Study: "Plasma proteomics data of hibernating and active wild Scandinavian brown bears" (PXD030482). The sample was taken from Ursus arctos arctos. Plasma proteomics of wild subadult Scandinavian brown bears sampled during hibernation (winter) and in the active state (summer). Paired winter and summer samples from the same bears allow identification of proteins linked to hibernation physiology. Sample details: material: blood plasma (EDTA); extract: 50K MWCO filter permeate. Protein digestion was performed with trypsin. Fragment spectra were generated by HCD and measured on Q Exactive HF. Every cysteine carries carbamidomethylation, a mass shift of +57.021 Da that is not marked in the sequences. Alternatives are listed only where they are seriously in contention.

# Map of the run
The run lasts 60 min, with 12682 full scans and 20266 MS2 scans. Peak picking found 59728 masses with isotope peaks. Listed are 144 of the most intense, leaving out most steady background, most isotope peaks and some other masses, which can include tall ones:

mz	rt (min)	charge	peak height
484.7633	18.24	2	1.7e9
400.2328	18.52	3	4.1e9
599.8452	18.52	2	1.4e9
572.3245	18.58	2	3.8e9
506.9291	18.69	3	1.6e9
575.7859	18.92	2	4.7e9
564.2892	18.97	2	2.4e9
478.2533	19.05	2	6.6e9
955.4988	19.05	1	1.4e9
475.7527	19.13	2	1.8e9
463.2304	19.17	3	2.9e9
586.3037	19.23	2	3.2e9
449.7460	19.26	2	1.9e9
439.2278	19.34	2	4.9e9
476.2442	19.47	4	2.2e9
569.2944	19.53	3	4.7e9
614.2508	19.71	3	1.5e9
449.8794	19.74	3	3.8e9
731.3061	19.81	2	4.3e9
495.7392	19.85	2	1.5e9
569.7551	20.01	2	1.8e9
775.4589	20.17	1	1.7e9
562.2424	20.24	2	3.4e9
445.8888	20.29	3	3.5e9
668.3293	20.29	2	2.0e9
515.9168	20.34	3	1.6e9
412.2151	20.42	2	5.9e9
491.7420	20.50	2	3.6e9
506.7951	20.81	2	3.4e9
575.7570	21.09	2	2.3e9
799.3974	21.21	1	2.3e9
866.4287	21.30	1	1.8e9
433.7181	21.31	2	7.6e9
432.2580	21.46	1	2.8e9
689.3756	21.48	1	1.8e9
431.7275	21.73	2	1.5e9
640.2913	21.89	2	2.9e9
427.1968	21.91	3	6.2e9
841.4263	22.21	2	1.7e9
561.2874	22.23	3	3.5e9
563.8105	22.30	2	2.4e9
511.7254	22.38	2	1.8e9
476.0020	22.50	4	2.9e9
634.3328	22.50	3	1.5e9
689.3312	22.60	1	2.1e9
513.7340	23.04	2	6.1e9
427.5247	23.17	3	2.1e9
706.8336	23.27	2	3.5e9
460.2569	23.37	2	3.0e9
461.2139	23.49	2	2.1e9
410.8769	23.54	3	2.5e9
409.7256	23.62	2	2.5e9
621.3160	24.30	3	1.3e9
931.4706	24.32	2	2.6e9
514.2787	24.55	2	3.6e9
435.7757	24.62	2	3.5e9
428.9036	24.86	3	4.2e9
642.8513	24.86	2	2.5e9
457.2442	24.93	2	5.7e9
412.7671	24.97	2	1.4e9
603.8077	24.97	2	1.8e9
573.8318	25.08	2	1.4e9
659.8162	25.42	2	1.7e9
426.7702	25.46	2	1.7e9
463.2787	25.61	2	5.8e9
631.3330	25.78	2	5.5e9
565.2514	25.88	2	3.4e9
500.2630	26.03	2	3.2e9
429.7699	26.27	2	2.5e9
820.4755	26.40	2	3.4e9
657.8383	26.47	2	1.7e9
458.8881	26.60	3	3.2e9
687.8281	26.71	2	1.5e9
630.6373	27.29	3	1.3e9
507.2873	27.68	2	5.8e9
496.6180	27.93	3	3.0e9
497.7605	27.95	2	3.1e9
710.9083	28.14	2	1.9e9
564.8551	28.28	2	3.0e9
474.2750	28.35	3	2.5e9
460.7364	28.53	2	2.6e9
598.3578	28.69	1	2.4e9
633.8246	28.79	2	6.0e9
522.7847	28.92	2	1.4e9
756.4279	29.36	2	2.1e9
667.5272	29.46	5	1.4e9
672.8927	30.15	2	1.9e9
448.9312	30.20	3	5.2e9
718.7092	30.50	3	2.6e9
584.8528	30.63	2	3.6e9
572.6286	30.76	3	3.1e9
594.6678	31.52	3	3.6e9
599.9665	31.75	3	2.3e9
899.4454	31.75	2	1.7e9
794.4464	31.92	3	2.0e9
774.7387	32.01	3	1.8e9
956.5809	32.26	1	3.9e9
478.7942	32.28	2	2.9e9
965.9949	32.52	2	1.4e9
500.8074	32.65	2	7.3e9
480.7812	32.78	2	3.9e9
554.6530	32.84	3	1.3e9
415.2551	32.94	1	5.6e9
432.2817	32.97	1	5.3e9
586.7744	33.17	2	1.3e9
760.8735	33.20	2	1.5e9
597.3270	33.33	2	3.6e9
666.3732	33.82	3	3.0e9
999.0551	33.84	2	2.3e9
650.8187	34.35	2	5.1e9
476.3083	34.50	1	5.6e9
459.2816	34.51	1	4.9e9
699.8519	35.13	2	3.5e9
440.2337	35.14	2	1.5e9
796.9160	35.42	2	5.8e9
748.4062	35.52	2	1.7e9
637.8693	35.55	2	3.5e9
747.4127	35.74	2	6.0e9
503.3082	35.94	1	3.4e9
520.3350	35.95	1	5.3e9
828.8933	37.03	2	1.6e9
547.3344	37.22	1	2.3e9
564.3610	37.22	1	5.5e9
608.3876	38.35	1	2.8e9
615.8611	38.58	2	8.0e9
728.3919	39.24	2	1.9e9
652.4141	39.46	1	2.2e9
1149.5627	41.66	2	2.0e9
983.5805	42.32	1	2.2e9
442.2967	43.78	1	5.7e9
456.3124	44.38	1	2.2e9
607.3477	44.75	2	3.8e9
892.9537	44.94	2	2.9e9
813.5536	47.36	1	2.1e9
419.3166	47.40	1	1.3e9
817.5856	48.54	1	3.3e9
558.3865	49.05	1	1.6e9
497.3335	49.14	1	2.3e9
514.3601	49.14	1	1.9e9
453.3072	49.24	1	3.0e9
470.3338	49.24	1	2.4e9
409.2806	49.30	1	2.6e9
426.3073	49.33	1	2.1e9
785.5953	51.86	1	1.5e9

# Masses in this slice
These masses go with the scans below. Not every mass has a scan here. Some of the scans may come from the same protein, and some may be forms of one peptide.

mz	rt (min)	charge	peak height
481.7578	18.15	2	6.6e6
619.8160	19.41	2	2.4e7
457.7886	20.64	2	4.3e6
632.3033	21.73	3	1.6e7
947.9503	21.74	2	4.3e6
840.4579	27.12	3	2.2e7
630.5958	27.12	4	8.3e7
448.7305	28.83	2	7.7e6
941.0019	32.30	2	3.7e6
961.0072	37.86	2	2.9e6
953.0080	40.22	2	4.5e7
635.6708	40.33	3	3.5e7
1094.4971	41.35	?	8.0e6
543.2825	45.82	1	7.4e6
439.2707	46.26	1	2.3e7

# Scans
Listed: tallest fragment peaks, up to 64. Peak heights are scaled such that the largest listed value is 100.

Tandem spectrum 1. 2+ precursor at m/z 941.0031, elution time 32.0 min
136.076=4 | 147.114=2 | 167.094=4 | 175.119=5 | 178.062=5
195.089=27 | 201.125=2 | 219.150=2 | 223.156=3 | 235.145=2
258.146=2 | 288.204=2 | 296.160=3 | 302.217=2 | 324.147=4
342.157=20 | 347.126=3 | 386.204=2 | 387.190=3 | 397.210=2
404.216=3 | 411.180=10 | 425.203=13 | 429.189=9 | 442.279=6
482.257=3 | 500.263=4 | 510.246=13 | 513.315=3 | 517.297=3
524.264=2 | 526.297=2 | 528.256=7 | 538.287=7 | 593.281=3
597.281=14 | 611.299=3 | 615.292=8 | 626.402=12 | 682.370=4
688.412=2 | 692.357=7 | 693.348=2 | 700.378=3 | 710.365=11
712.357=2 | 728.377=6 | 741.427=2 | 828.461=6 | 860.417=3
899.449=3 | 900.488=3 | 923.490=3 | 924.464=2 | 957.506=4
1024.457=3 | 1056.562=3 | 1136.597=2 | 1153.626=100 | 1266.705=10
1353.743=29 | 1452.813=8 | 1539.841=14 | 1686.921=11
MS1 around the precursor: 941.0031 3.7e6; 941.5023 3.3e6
Annotation: 175.12 -> y1 | 442.28 -> y4 | 513.32 -> y5 | 626.40 -> y6 | 741.43 -> y7 | 828.46 -> y8 | 957.51 -> y9 | 1056.56 -> y10 | 1153.63 -> y11 | 1266.71 -> y12 | 1353.74 -> y13 | 1452.81 -> y14 | 1539.84 -> y15 | 1686.92 -> y16 | 195.09 -> b2 | 342.16 -> b3 | 429.19 -> b4 | 528.26 -> b5 | 615.29 -> b6 | 728.38 -> b7 | 1136.60 -> y11-17 | 324.15 -> b3-18 | 411.18 -> b4-18 | 510.25 -> b5-18 | 597.28 -> b6-18 | 710.37 -> b7-18 | 167.09 -> a2 | 500.26 -> a5 | 700.38 -> a7 | 201.13 -> internal SI | 387.19 -> internal SDIA | 397.21 -> internal DIAP
Best hit: GHFSVSIPVESDIAPVAR, 99%

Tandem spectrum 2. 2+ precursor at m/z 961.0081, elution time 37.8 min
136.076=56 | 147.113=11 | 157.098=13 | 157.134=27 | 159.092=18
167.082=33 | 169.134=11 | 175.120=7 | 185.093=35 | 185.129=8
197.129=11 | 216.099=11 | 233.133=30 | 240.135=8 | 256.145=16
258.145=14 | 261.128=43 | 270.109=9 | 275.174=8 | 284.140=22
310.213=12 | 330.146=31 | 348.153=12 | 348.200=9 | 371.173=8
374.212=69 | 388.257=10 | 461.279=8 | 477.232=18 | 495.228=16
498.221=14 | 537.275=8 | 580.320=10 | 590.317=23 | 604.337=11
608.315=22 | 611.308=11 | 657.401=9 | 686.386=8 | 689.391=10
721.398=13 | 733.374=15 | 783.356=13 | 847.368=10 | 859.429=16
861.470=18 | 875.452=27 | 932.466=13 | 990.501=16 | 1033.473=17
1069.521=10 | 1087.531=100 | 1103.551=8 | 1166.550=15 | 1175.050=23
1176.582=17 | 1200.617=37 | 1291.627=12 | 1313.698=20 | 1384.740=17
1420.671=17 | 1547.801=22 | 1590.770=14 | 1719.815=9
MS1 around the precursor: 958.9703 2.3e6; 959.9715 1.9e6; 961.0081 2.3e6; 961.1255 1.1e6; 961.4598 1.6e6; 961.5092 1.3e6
Annotation: 147.11 -> y1 | 477.23 -> y5 | 590.32 -> y6 | 689.39 -> y7 | 875.45 -> y9 | 1087.53 -> y11 | 1200.62 -> y12 | 1313.70 -> y13 | 1384.74 -> y14 | 1547.80 -> y15 | 261.13 -> b2 | 374.21 -> b3 | 537.28 -> b4 | 608.32 -> b5 | 721.40 -> b6 | 1069.52 -> y11-18 | 197.13 -> b2-64 | 310.21 -> b3-64 | 657.40 -> b6-64 | 233.13 -> a2 | 580.32 -> a5 | 270.11 -> internal PDG | 461.28 -> internal LIYA | 498.22 -> internal PDGEV | 611.31 -> internal PDGEVI | 136.08 -> imm. Y
Best hit: M(ox)LIYAILPDGEVIGDSAK, 99%
Probable co-eluting peptide: AIPSYPWSQMEGIEDWEKESELQK (3+), giving 185.13 -> b2 | 275.17 -> y2 | 388.26 -> y3 | 604.34 -> y5 | 733.37 -> y6 | 861.47 -> y7 | 1291.63 -> y10 | 1420.67 -> y11 | 1590.77 -> y13 | 1719.82 -> y14

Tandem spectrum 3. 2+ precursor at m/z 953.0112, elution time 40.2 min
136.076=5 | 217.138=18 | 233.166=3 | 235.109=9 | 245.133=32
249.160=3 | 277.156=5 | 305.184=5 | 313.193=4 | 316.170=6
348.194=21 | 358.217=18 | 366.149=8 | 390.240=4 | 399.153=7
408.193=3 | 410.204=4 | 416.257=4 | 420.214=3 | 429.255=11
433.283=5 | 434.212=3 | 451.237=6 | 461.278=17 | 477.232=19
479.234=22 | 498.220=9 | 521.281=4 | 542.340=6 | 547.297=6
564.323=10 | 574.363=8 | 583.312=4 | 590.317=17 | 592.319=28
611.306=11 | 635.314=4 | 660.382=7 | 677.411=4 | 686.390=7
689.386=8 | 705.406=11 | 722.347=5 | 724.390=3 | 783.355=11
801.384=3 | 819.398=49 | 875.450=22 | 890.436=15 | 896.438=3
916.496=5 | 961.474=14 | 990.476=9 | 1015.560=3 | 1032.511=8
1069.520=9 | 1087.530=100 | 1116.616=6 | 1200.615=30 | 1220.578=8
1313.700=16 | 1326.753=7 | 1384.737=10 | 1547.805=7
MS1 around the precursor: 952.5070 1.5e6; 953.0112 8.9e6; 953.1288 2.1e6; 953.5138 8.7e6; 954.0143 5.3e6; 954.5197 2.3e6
Relative to scan 2, this peptide measures about 15.99 Da lighter. Shared peaks include scan 2's y6, y7, y9, y11, y12, y13, y14 and y15. Moved by the same mass: that scan's b2 to 245.13, b3 to 358.22, b4 to 521.28, b5 to 592.32, b6 to 705.41.
Annotation: 305.18 -> y3 | 420.21 -> y4 | 477.23 -> y5 | 590.32 -> y6 | 689.39 -> y7 | 875.45 -> y9 | 990.48 -> y10 | 1087.53 -> y11 | 1200.62 -> y12 | 1313.70 -> y13 | 1384.74 -> y14 | 1547.81 -> y15 | 245.13 -> b2 | 358.22 -> b3 | 521.28 -> b4 | 592.32 -> b5 | 705.41 -> b6 | 1069.52 -> y11-18 | 217.14 -> a2 | 564.32 -> a5 | 677.41 -> a6 | 235.11 -> internal YA | 249.16 -> internal IY-28 | 277.16 -> internal IY | 348.19 -> internal IYA | 390.24 -> internal LIY | 399.15 -> internal PDGE | 461.28 -> internal LIYA | 498.22 -> internal PDGEV | 611.31 -> internal PDGEVI | 136.08 -> imm. Y
Best hit: MLIYAILPDGEVIGDSAK, 99%
Probable co-eluting peptide: GNPTVEAEVHLEGGFVGMAAAPSGASTGSR (3+), giving 635.31 -> y7 | 722.35 -> y8 | 819.40 -> y9 | 890.44 -> y10 | 961.47 -> y11 | 1032.51 -> y12 | 1220.58 -> y14

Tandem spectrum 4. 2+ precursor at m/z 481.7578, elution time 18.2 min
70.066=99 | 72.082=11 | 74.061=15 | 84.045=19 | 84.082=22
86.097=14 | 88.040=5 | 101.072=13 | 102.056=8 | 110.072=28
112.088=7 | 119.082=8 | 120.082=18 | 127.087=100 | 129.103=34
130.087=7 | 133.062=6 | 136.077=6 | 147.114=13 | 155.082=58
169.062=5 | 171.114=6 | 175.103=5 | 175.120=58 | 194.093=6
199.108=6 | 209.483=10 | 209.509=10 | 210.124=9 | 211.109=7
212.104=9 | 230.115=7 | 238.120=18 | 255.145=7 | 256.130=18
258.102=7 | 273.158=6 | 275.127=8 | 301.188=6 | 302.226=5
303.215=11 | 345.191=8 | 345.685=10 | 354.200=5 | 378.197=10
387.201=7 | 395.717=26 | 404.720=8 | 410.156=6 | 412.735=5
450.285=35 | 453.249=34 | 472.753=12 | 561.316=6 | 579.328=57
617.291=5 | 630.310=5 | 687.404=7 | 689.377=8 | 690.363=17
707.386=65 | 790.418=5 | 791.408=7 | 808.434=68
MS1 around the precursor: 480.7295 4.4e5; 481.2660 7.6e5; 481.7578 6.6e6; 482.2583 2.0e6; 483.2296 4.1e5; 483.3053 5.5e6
Annotation: 175.12 -> y1 | 303.22 -> y2 | 450.29 -> y3 | 579.33 -> y4 | 707.39 -> y5 | 354.20 -> y5(2+) | 808.43 -> y6 | 404.72 -> y6(2+) | 453.25 -> y7(2+) | 155.08 -> b2 | 256.13 -> b3 | 561.32 -> y4-18 | 689.38 -> y5-18 | 690.36 -> y5-17 | 345.19 -> y5-18(2+) | 345.69 -> y5-17(2+) | 790.42 -> y6-18 | 791.41 -> y6-17 | 395.72 -> y6-18(2+) | 238.12 -> b3-18 | 127.09 -> a2 | 472.75 -> p-18(2+) | 171.11 -> internal PT-28 | 199.11 -> internal PT | 212.10 -> internal TQ-18 | 230.12 -> internal TQ | 70.07 -> imm. P | 74.06 -> imm. T | 84.05 -> imm. E-18 | 84.08 -> imm. K-17 | 101.07 -> imm. Q | 102.06 -> imm. E | 112.09 -> imm. R-17 | 120.08 -> imm. F
Best hit: GPTQEFKR, 99%

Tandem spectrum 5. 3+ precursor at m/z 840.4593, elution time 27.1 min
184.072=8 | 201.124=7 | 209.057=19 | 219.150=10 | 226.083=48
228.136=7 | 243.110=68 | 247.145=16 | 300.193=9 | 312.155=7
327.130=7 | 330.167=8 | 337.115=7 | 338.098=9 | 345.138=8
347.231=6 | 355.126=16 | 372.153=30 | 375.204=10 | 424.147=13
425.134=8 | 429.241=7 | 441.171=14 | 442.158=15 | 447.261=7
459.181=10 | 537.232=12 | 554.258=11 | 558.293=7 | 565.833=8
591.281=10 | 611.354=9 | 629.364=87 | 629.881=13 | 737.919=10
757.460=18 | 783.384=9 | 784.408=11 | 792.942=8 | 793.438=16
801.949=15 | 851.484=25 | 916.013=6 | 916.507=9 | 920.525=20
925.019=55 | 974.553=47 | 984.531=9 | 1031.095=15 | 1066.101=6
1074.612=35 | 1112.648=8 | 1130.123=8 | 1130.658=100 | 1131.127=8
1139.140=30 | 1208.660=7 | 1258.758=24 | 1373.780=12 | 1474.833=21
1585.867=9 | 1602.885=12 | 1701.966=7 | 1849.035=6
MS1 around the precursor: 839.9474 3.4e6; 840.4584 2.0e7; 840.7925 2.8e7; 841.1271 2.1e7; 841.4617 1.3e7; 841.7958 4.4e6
Annotation: 347.23 -> y3 | 629.36 -> y6 | 757.46 -> y7 | 920.53 -> y8 | 1130.66 -> y10 | 565.83 -> y10(2+) | 1258.76 -> y11 | 629.88 -> y11(2+) | 1373.78 -> y12 | 1474.83 -> y13 | 737.92 -> y13(2+) | 1602.89 -> y14 | 801.95 -> y14(2+) | 1701.97 -> y15 | 851.48 -> y15(2+) | 1849.04 -> y16 | 925.02 -> y16(2+) | 974.55 -> y17(2+) | 1031.10 -> y18(2+) | 1074.61 -> y19(2+) | 1139.14 -> y20(2+) | 243.11 -> b2 | 372.15 -> b3 | 459.18 -> b4 | 611.35 -> y6-18 | 1112.65 -> y10-18 | 1585.87 -> y14-17 | 792.94 -> y14-18(2+) | 793.44 -> y14-17(2+) | 916.01 -> y16-18(2+) | 916.51 -> y16-17(2+) | 1066.10 -> y19-17(2+) | 1130.12 -> y20-18(2+) | 226.08 -> b2-17 | 355.13 -> b3-17 | 441.17 -> b4-18 | 442.16 -> b4-17 | 554.26 -> b5-18 | 201.12 -> internal SL | 219.15 -> internal VF-28 | 228.14 -> internal VQ | 247.15 -> internal VF | 300.19 -> internal SLV | 312.16 -> internal ESL-18 | 330.17 -> internal ESL | 375.20 -> internal FVQ | 447.26 -> internal SLVF
Best hit: NQESLVFVQTDKPIYKPGQTVK, 99%

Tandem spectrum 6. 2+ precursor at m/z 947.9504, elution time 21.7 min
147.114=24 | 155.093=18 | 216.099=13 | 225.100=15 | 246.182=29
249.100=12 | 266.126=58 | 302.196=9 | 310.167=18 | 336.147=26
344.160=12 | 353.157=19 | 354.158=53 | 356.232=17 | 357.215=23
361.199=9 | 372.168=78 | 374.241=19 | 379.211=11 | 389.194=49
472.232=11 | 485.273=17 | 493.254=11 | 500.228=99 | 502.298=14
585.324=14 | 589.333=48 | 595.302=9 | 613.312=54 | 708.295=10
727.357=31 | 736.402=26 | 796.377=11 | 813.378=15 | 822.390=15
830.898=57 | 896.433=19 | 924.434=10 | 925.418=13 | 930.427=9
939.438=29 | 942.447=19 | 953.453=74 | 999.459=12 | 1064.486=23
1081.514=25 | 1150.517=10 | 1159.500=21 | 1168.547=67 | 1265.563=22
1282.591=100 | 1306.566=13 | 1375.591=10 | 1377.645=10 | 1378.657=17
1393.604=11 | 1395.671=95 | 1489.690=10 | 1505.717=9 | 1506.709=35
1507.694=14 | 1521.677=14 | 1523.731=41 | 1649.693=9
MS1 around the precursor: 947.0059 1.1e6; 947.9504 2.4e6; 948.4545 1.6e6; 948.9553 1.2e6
Annotation: 147.11 -> y1 | 246.18 -> y2 | 374.24 -> y3 | 502.30 -> y4 | 589.33 -> y5 | 736.40 -> y6 | 896.43 -> y7 | 953.45 -> y8 | 1081.51 -> y9 | 1168.55 -> y10 | 1282.59 -> y11 | 1395.67 -> y12 | 1523.73 -> y13 | 830.90 -> y14(2+) | 372.17 -> b3 | 500.23 -> b4 | 613.31 -> b5 | 727.36 -> b6 | 942.45 -> b8 | 1159.50 -> b10 | 1306.57 -> b11 | 1393.60 -> b12 | 356.23 -> y3-18 | 357.22 -> y3-17 | 485.27 -> y4-17 | 1064.49 -> y9-17 | 1265.56 -> y11-17 | 1378.66 -> y12-17 | 1505.72 -> y13-18 | 1506.71 -> y13-17 | 822.39 -> y14-17(2+) | 354.16 -> b3-18 | 595.30 -> b5-18 | 796.38 -> b7-18 | 924.43 -> b8-18 | 925.42 -> b8-17 | 1375.59 -> b12-18 | 472.23 -> a4 | 939.44 -> p-17(2+) | 216.10 -> internal SQ | 225.10 -> internal SH | 266.13 -> internal HQ | 344.16 -> internal SQQ | 353.16 -> internal SHQ | 379.21 -> internal HQL | 493.25 -> internal HQLN
Best hit: FSHQLNSQGCFSQQVK, 99%

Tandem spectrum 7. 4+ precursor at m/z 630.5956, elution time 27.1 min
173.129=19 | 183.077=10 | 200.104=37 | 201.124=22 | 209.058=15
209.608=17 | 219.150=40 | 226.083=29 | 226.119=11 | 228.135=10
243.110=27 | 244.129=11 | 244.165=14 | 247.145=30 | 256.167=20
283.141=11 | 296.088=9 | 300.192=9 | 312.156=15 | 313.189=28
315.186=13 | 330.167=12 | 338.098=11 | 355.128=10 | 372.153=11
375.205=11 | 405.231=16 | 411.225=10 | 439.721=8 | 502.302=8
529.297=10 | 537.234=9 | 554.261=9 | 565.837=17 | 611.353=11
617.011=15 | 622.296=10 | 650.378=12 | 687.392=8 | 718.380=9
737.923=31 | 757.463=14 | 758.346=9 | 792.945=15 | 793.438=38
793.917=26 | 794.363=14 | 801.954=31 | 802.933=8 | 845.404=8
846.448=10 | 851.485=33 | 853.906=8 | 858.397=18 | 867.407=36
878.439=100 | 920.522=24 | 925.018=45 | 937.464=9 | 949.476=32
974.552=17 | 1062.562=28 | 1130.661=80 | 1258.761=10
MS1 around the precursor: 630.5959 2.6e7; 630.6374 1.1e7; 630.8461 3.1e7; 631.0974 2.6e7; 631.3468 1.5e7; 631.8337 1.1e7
The same neutral mass as scan 5, in a different charge state and at about the same time. Recurring here: that scan's y10, y10(2+), y11, y13(2+), y14(2+), y15(2+), y16(2+) and y17(2+).
Annotation: 315.19 -> y6(2+) | 757.46 -> y7 | 920.52 -> y8 | 1130.66 -> y10 | 565.84 -> y10(2+) | 1258.76 -> y11 | 687.39 -> y12(2+) | 737.92 -> y13(2+) | 801.95 -> y14(2+) | 851.49 -> y15(2+) | 925.02 -> y16(2+) | 617.01 -> y16(3+) | 974.55 -> y17(2+) | 243.11 -> b2 | 372.15 -> b3 | 611.35 -> y6-18 | 792.95 -> y14-18(2+) | 793.44 -> y14-17(2+) | 226.08 -> b2-17 | 355.13 -> b3-17 | 554.26 -> b5-18 | 283.14 -> internal PGQ | 300.19 -> internal SLV | 312.16 -> internal ESL-18 | 330.17 -> internal ESL | 375.21 -> internal FVQ | 502.30 -> internal KPIY
Best hit: NQESLVFVQTDKPIYKPGQTVK, 99%

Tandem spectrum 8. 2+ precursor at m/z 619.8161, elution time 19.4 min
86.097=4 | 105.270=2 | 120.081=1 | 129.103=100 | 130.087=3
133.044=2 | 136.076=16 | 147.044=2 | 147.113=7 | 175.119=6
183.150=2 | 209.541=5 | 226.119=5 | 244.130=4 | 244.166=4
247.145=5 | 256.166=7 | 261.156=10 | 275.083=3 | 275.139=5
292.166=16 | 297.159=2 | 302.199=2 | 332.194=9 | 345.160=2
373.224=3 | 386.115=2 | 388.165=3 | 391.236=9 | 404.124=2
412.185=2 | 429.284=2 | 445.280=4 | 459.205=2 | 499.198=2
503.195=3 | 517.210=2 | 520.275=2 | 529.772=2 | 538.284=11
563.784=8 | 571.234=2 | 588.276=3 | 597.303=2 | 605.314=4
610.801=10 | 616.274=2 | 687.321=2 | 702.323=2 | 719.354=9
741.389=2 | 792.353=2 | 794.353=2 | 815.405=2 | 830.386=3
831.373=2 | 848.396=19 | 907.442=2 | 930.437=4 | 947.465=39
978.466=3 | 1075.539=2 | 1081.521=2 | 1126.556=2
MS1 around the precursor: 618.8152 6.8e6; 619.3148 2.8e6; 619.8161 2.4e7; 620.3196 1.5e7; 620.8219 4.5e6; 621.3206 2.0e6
Annotation: 147.11 -> y1 | 261.16 -> y2 | 332.19 -> y3 | 445.28 -> y4 | 605.31 -> y5 | 719.35 -> y6 | 848.40 -> y7 | 947.47 -> y8 | 538.28 -> y9(2+) | 292.17 -> b2 | 391.24 -> b3 | 520.28 -> b4 | 794.35 -> b6 | 907.44 -> b7 | 978.47 -> b8 | 129.10 -> y1-18 | 130.09 -> y1-17 | 244.13 -> y2-17 | 702.32 -> y6-17 | 830.39 -> y7-18 | 831.37 -> y7-17 | 930.44 -> y8-17 | 529.77 -> y9-17(2+) | 275.14 -> b2-17 | 373.22 -> b3-18 | 275.08 -> internal NC | 345.16 -> internal CLA | 386.12 -> internal ENC-18 | 388.17 -> internal NCL | 404.12 -> internal ENC | 459.21 -> internal NCLA | 503.20 -> internal VENC | 517.21 -> internal ENCL | 86.10 -> imm. L/I | 133.04 -> imm. C(cam) | 136.08 -> imm. Y
Best hit: YKVENCLANK, 99%

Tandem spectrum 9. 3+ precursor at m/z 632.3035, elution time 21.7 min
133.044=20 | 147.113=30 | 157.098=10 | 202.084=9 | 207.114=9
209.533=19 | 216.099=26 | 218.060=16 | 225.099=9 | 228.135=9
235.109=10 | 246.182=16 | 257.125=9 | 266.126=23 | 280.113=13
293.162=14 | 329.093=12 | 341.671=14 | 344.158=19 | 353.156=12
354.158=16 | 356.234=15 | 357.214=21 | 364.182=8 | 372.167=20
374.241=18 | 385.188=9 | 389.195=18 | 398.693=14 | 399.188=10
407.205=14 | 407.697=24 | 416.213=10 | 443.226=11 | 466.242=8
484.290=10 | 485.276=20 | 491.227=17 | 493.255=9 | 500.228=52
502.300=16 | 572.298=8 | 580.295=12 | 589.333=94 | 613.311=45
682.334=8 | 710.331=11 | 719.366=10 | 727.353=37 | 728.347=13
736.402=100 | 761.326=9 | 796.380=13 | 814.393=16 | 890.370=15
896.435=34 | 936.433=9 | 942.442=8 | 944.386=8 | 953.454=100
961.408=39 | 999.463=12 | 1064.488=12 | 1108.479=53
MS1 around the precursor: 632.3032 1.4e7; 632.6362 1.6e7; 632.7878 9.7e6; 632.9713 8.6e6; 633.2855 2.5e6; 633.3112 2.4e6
The same neutral mass as scan 6, in a different charge state and at about the same time. Shared peaks include scan 6's y1, y2, y3, y4, y5, y6, y7 and y8.
Annotation: 147.11 -> y1 | 246.18 -> y2 | 374.24 -> y3 | 502.30 -> y4 | 589.33 -> y5 | 736.40 -> y6 | 896.44 -> y7 | 953.45 -> y8 | 235.11 -> b2 | 372.17 -> b3 | 500.23 -> b4 | 613.31 -> b5 | 727.35 -> b6 | 364.18 -> b6(2+) | 814.39 -> b7 | 407.70 -> b7(2+) | 942.44 -> b8 | 999.46 -> b9 | 761.33 -> b13(2+) | 357.21 -> y3-17 | 484.29 -> y4-18 | 485.28 -> y4-17 | 936.43 -> y8-17 | 1064.49 -> y9-17 | 354.16 -> b3-18 | 710.33 -> b6-17 | 796.38 -> b7-18 | 398.69 -> b7-18(2+) | 399.19 -> b7-17(2+) | 491.23 -> b9-18(2+) | 207.11 -> a2 | 202.08 -> internal NS | 216.10 -> internal SQ | 218.06 -> internal GC | 225.10 -> internal SH | 228.14 -> internal LN | 257.13 -> internal QQ | 266.13 -> internal HQ | 344.16 -> internal SQQ | 353.16 -> internal SHQ | 443.23 -> internal QLNS | 466.24 -> internal SHQL | 493.26 -> internal HQLN | 133.04 -> imm. C(cam)
Best hit: FSHQLNSQGCFSQQVK, 99%

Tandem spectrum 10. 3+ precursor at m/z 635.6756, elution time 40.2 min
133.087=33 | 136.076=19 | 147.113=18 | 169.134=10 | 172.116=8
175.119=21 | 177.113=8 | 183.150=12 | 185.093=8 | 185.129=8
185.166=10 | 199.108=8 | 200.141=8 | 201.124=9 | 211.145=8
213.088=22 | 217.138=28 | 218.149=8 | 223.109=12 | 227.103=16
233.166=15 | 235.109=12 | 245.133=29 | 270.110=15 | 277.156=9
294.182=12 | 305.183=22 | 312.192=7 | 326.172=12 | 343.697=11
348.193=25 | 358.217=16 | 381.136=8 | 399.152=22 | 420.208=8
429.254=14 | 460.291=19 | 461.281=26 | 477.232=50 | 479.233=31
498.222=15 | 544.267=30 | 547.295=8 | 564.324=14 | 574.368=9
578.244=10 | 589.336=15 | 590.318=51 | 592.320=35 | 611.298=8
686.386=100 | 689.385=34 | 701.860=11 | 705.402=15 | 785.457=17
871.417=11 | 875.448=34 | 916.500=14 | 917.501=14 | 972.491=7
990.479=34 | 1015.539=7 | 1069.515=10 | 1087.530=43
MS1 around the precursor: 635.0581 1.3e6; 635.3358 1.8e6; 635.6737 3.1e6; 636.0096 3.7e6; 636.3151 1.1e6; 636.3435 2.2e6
Same neutral mass as scan 3, in a different charge state and at about the same time. Recurring here: scan 3's y3, y4, y5, y6, y7, y9, y10 and y11.
Annotation: 147.11 -> y1 | 218.15 -> y2 | 305.18 -> y3 | 420.21 -> y4 | 477.23 -> y5 | 590.32 -> y6 | 689.39 -> y7 | 875.45 -> y9 | 990.48 -> y10 | 1087.53 -> y11 | 544.27 -> y11(2+) | 245.13 -> b2 | 358.22 -> b3 | 592.32 -> b5 | 705.40 -> b6 | 200.14 -> y2-18 | 201.12 -> y2-17 | 1069.52 -> y11-18 | 217.14 -> a2 | 564.32 -> a5 | 183.15 -> internal LP-28 | 185.09 -> internal PD-28 | 185.13 -> internal AI | 211.15 -> internal LP | 213.09 -> internal PD | 235.11 -> internal YA | 270.11 -> internal PDG | 277.16 -> internal IY | 326.17 -> internal LPD | 348.19 -> internal IYA | 399.15 -> internal PDGE | 498.22 -> internal PDGEV | 136.08 -> imm. Y
Best hit: MLIYAILPDGEVIGDSAK, 99%

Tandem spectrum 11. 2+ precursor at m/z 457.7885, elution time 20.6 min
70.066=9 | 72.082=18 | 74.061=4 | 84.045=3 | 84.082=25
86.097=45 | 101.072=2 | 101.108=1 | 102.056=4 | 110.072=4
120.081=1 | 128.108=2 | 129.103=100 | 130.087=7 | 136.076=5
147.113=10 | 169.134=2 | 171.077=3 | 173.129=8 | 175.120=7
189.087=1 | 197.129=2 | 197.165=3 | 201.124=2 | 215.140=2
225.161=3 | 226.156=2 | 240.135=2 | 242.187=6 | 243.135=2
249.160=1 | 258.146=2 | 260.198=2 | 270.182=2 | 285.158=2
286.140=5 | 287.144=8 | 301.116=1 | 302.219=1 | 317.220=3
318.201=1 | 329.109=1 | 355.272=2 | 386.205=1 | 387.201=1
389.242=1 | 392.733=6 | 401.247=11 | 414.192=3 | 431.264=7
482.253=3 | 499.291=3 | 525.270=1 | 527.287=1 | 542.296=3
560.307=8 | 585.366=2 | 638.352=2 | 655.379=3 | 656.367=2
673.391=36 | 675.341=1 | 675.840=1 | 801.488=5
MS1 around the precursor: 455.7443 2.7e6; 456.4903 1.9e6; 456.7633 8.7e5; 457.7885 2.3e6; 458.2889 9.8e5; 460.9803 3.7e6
Annotation: 147.11 -> y1 | 260.20 -> y2 | 317.22 -> y3 | 431.26 -> y4 | 560.31 -> y5 | 673.39 -> y6 | 801.49 -> y7 | 401.25 -> y7(2+) | 242.19 -> b2 | 355.27 -> b3 | 655.38 -> b6 | 129.10 -> y1-18 | 130.09 -> y1-17 | 542.30 -> y5-18 | 656.37 -> y6-17 | 392.73 -> y7-17(2+) | 225.16 -> b2-17 | 638.35 -> b6-17 | 285.16 -> internal NGL | 301.12 -> internal ENG | 84.05 -> imm. E-18 | 84.08 -> imm. K-17 | 86.10 -> imm. L/I | 101.11 -> imm. K | 102.06 -> imm. E
Best hit: LKLENGLK, 99%

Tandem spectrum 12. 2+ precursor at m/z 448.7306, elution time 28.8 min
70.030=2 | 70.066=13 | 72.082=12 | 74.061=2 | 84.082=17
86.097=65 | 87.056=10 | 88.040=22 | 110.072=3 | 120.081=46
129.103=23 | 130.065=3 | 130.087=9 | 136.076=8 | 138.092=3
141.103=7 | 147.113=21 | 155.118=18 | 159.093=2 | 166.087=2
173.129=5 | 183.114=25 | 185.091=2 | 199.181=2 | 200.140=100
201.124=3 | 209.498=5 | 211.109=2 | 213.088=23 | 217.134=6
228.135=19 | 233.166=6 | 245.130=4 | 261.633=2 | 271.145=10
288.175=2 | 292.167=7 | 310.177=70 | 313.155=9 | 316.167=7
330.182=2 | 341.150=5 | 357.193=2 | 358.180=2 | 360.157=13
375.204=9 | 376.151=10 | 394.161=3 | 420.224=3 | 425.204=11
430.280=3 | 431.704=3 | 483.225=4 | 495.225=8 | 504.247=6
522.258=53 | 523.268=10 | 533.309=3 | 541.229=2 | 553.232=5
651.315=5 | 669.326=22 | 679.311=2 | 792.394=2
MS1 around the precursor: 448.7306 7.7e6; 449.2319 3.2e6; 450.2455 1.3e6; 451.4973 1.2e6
Annotation: 147.11 -> y1 | 310.18 -> y2 | 425.20 -> y3 | 522.26 -> y4 | 261.63 -> y4(2+) | 669.33 -> y5 | 228.14 -> b2 | 375.20 -> b3 | 129.10 -> y1-18 | 130.09 -> y1-17 | 292.17 -> y2-18 | 504.25 -> y4-18 | 651.32 -> y5-18 | 211.11 -> b2-17 | 357.19 -> b3-18 | 358.18 -> b3-17 | 87.06 -> a1 | 200.14 -> a2 | 185.09 -> internal PD-28 | 213.09 -> internal PD | 217.13 -> internal FP-28 | 245.13 -> internal FP | 360.16 -> internal FPD | 376.15 -> internal PDY | 70.07 -> imm. P | 84.08 -> imm. K-17 | 86.10 -> imm. L/I | 88.04 -> imm. D | 120.08 -> imm. F | 136.08 -> imm. Y
Best hit: NLFPDYK, 99%

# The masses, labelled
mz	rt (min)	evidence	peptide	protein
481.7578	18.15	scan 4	GPTQEFKR	Alpha-2-macroglobulin (A0A384CLK6)
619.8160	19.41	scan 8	YKVENCLANK	Alpha-2-macroglobulin (A0A384CLK6)
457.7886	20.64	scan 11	LKLENGLK	Alpha-2-macroglobulin (A0A384CLK6)
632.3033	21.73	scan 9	FSHQLNSQGCFSQQVK	Alpha-2-macroglobulin (A0A384CLK6)
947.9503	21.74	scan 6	FSHQLNSQGCFSQQVK	Alpha-2-macroglobulin (A0A384CLK6)
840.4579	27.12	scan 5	NQESLVFVQTDKPIYKPGQTVK	Alpha-2-macroglobulin (A0A384CLK6)
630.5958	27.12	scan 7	NQESLVFVQTDKPIYKPGQTVK	Alpha-2-macroglobulin (A0A384CLK6)
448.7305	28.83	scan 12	NLFPDYK	GDA
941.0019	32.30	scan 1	GHFSVSIPVESDIAPVAR	Alpha-2-macroglobulin (A0A384CLK6)
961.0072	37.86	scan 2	M(ox)LIYAILPDGEVIGDSAK	Alpha-2-macroglobulin (A0A384CLK6)
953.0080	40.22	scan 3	MLIYAILPDGEVIGDSAK	Alpha-2-macroglobulin (A0A384CLK6)
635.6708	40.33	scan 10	MLIYAILPDGEVIGDSAK	Alpha-2-macroglobulin (A0A384CLK6)
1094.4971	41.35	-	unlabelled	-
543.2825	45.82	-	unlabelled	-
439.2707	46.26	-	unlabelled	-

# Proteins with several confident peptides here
- Scans 1, 2, 3, 4, 5, 6, 7, 8, 9, 10 and 11: 7 peptides of Alpha-2-macroglobulin (LOC103669158, A0A384CLK6, Ursus maritimus). These scans cover residues 134-141, 149-170, 206-213, 315-330 and 547-592 of its 1500 residues.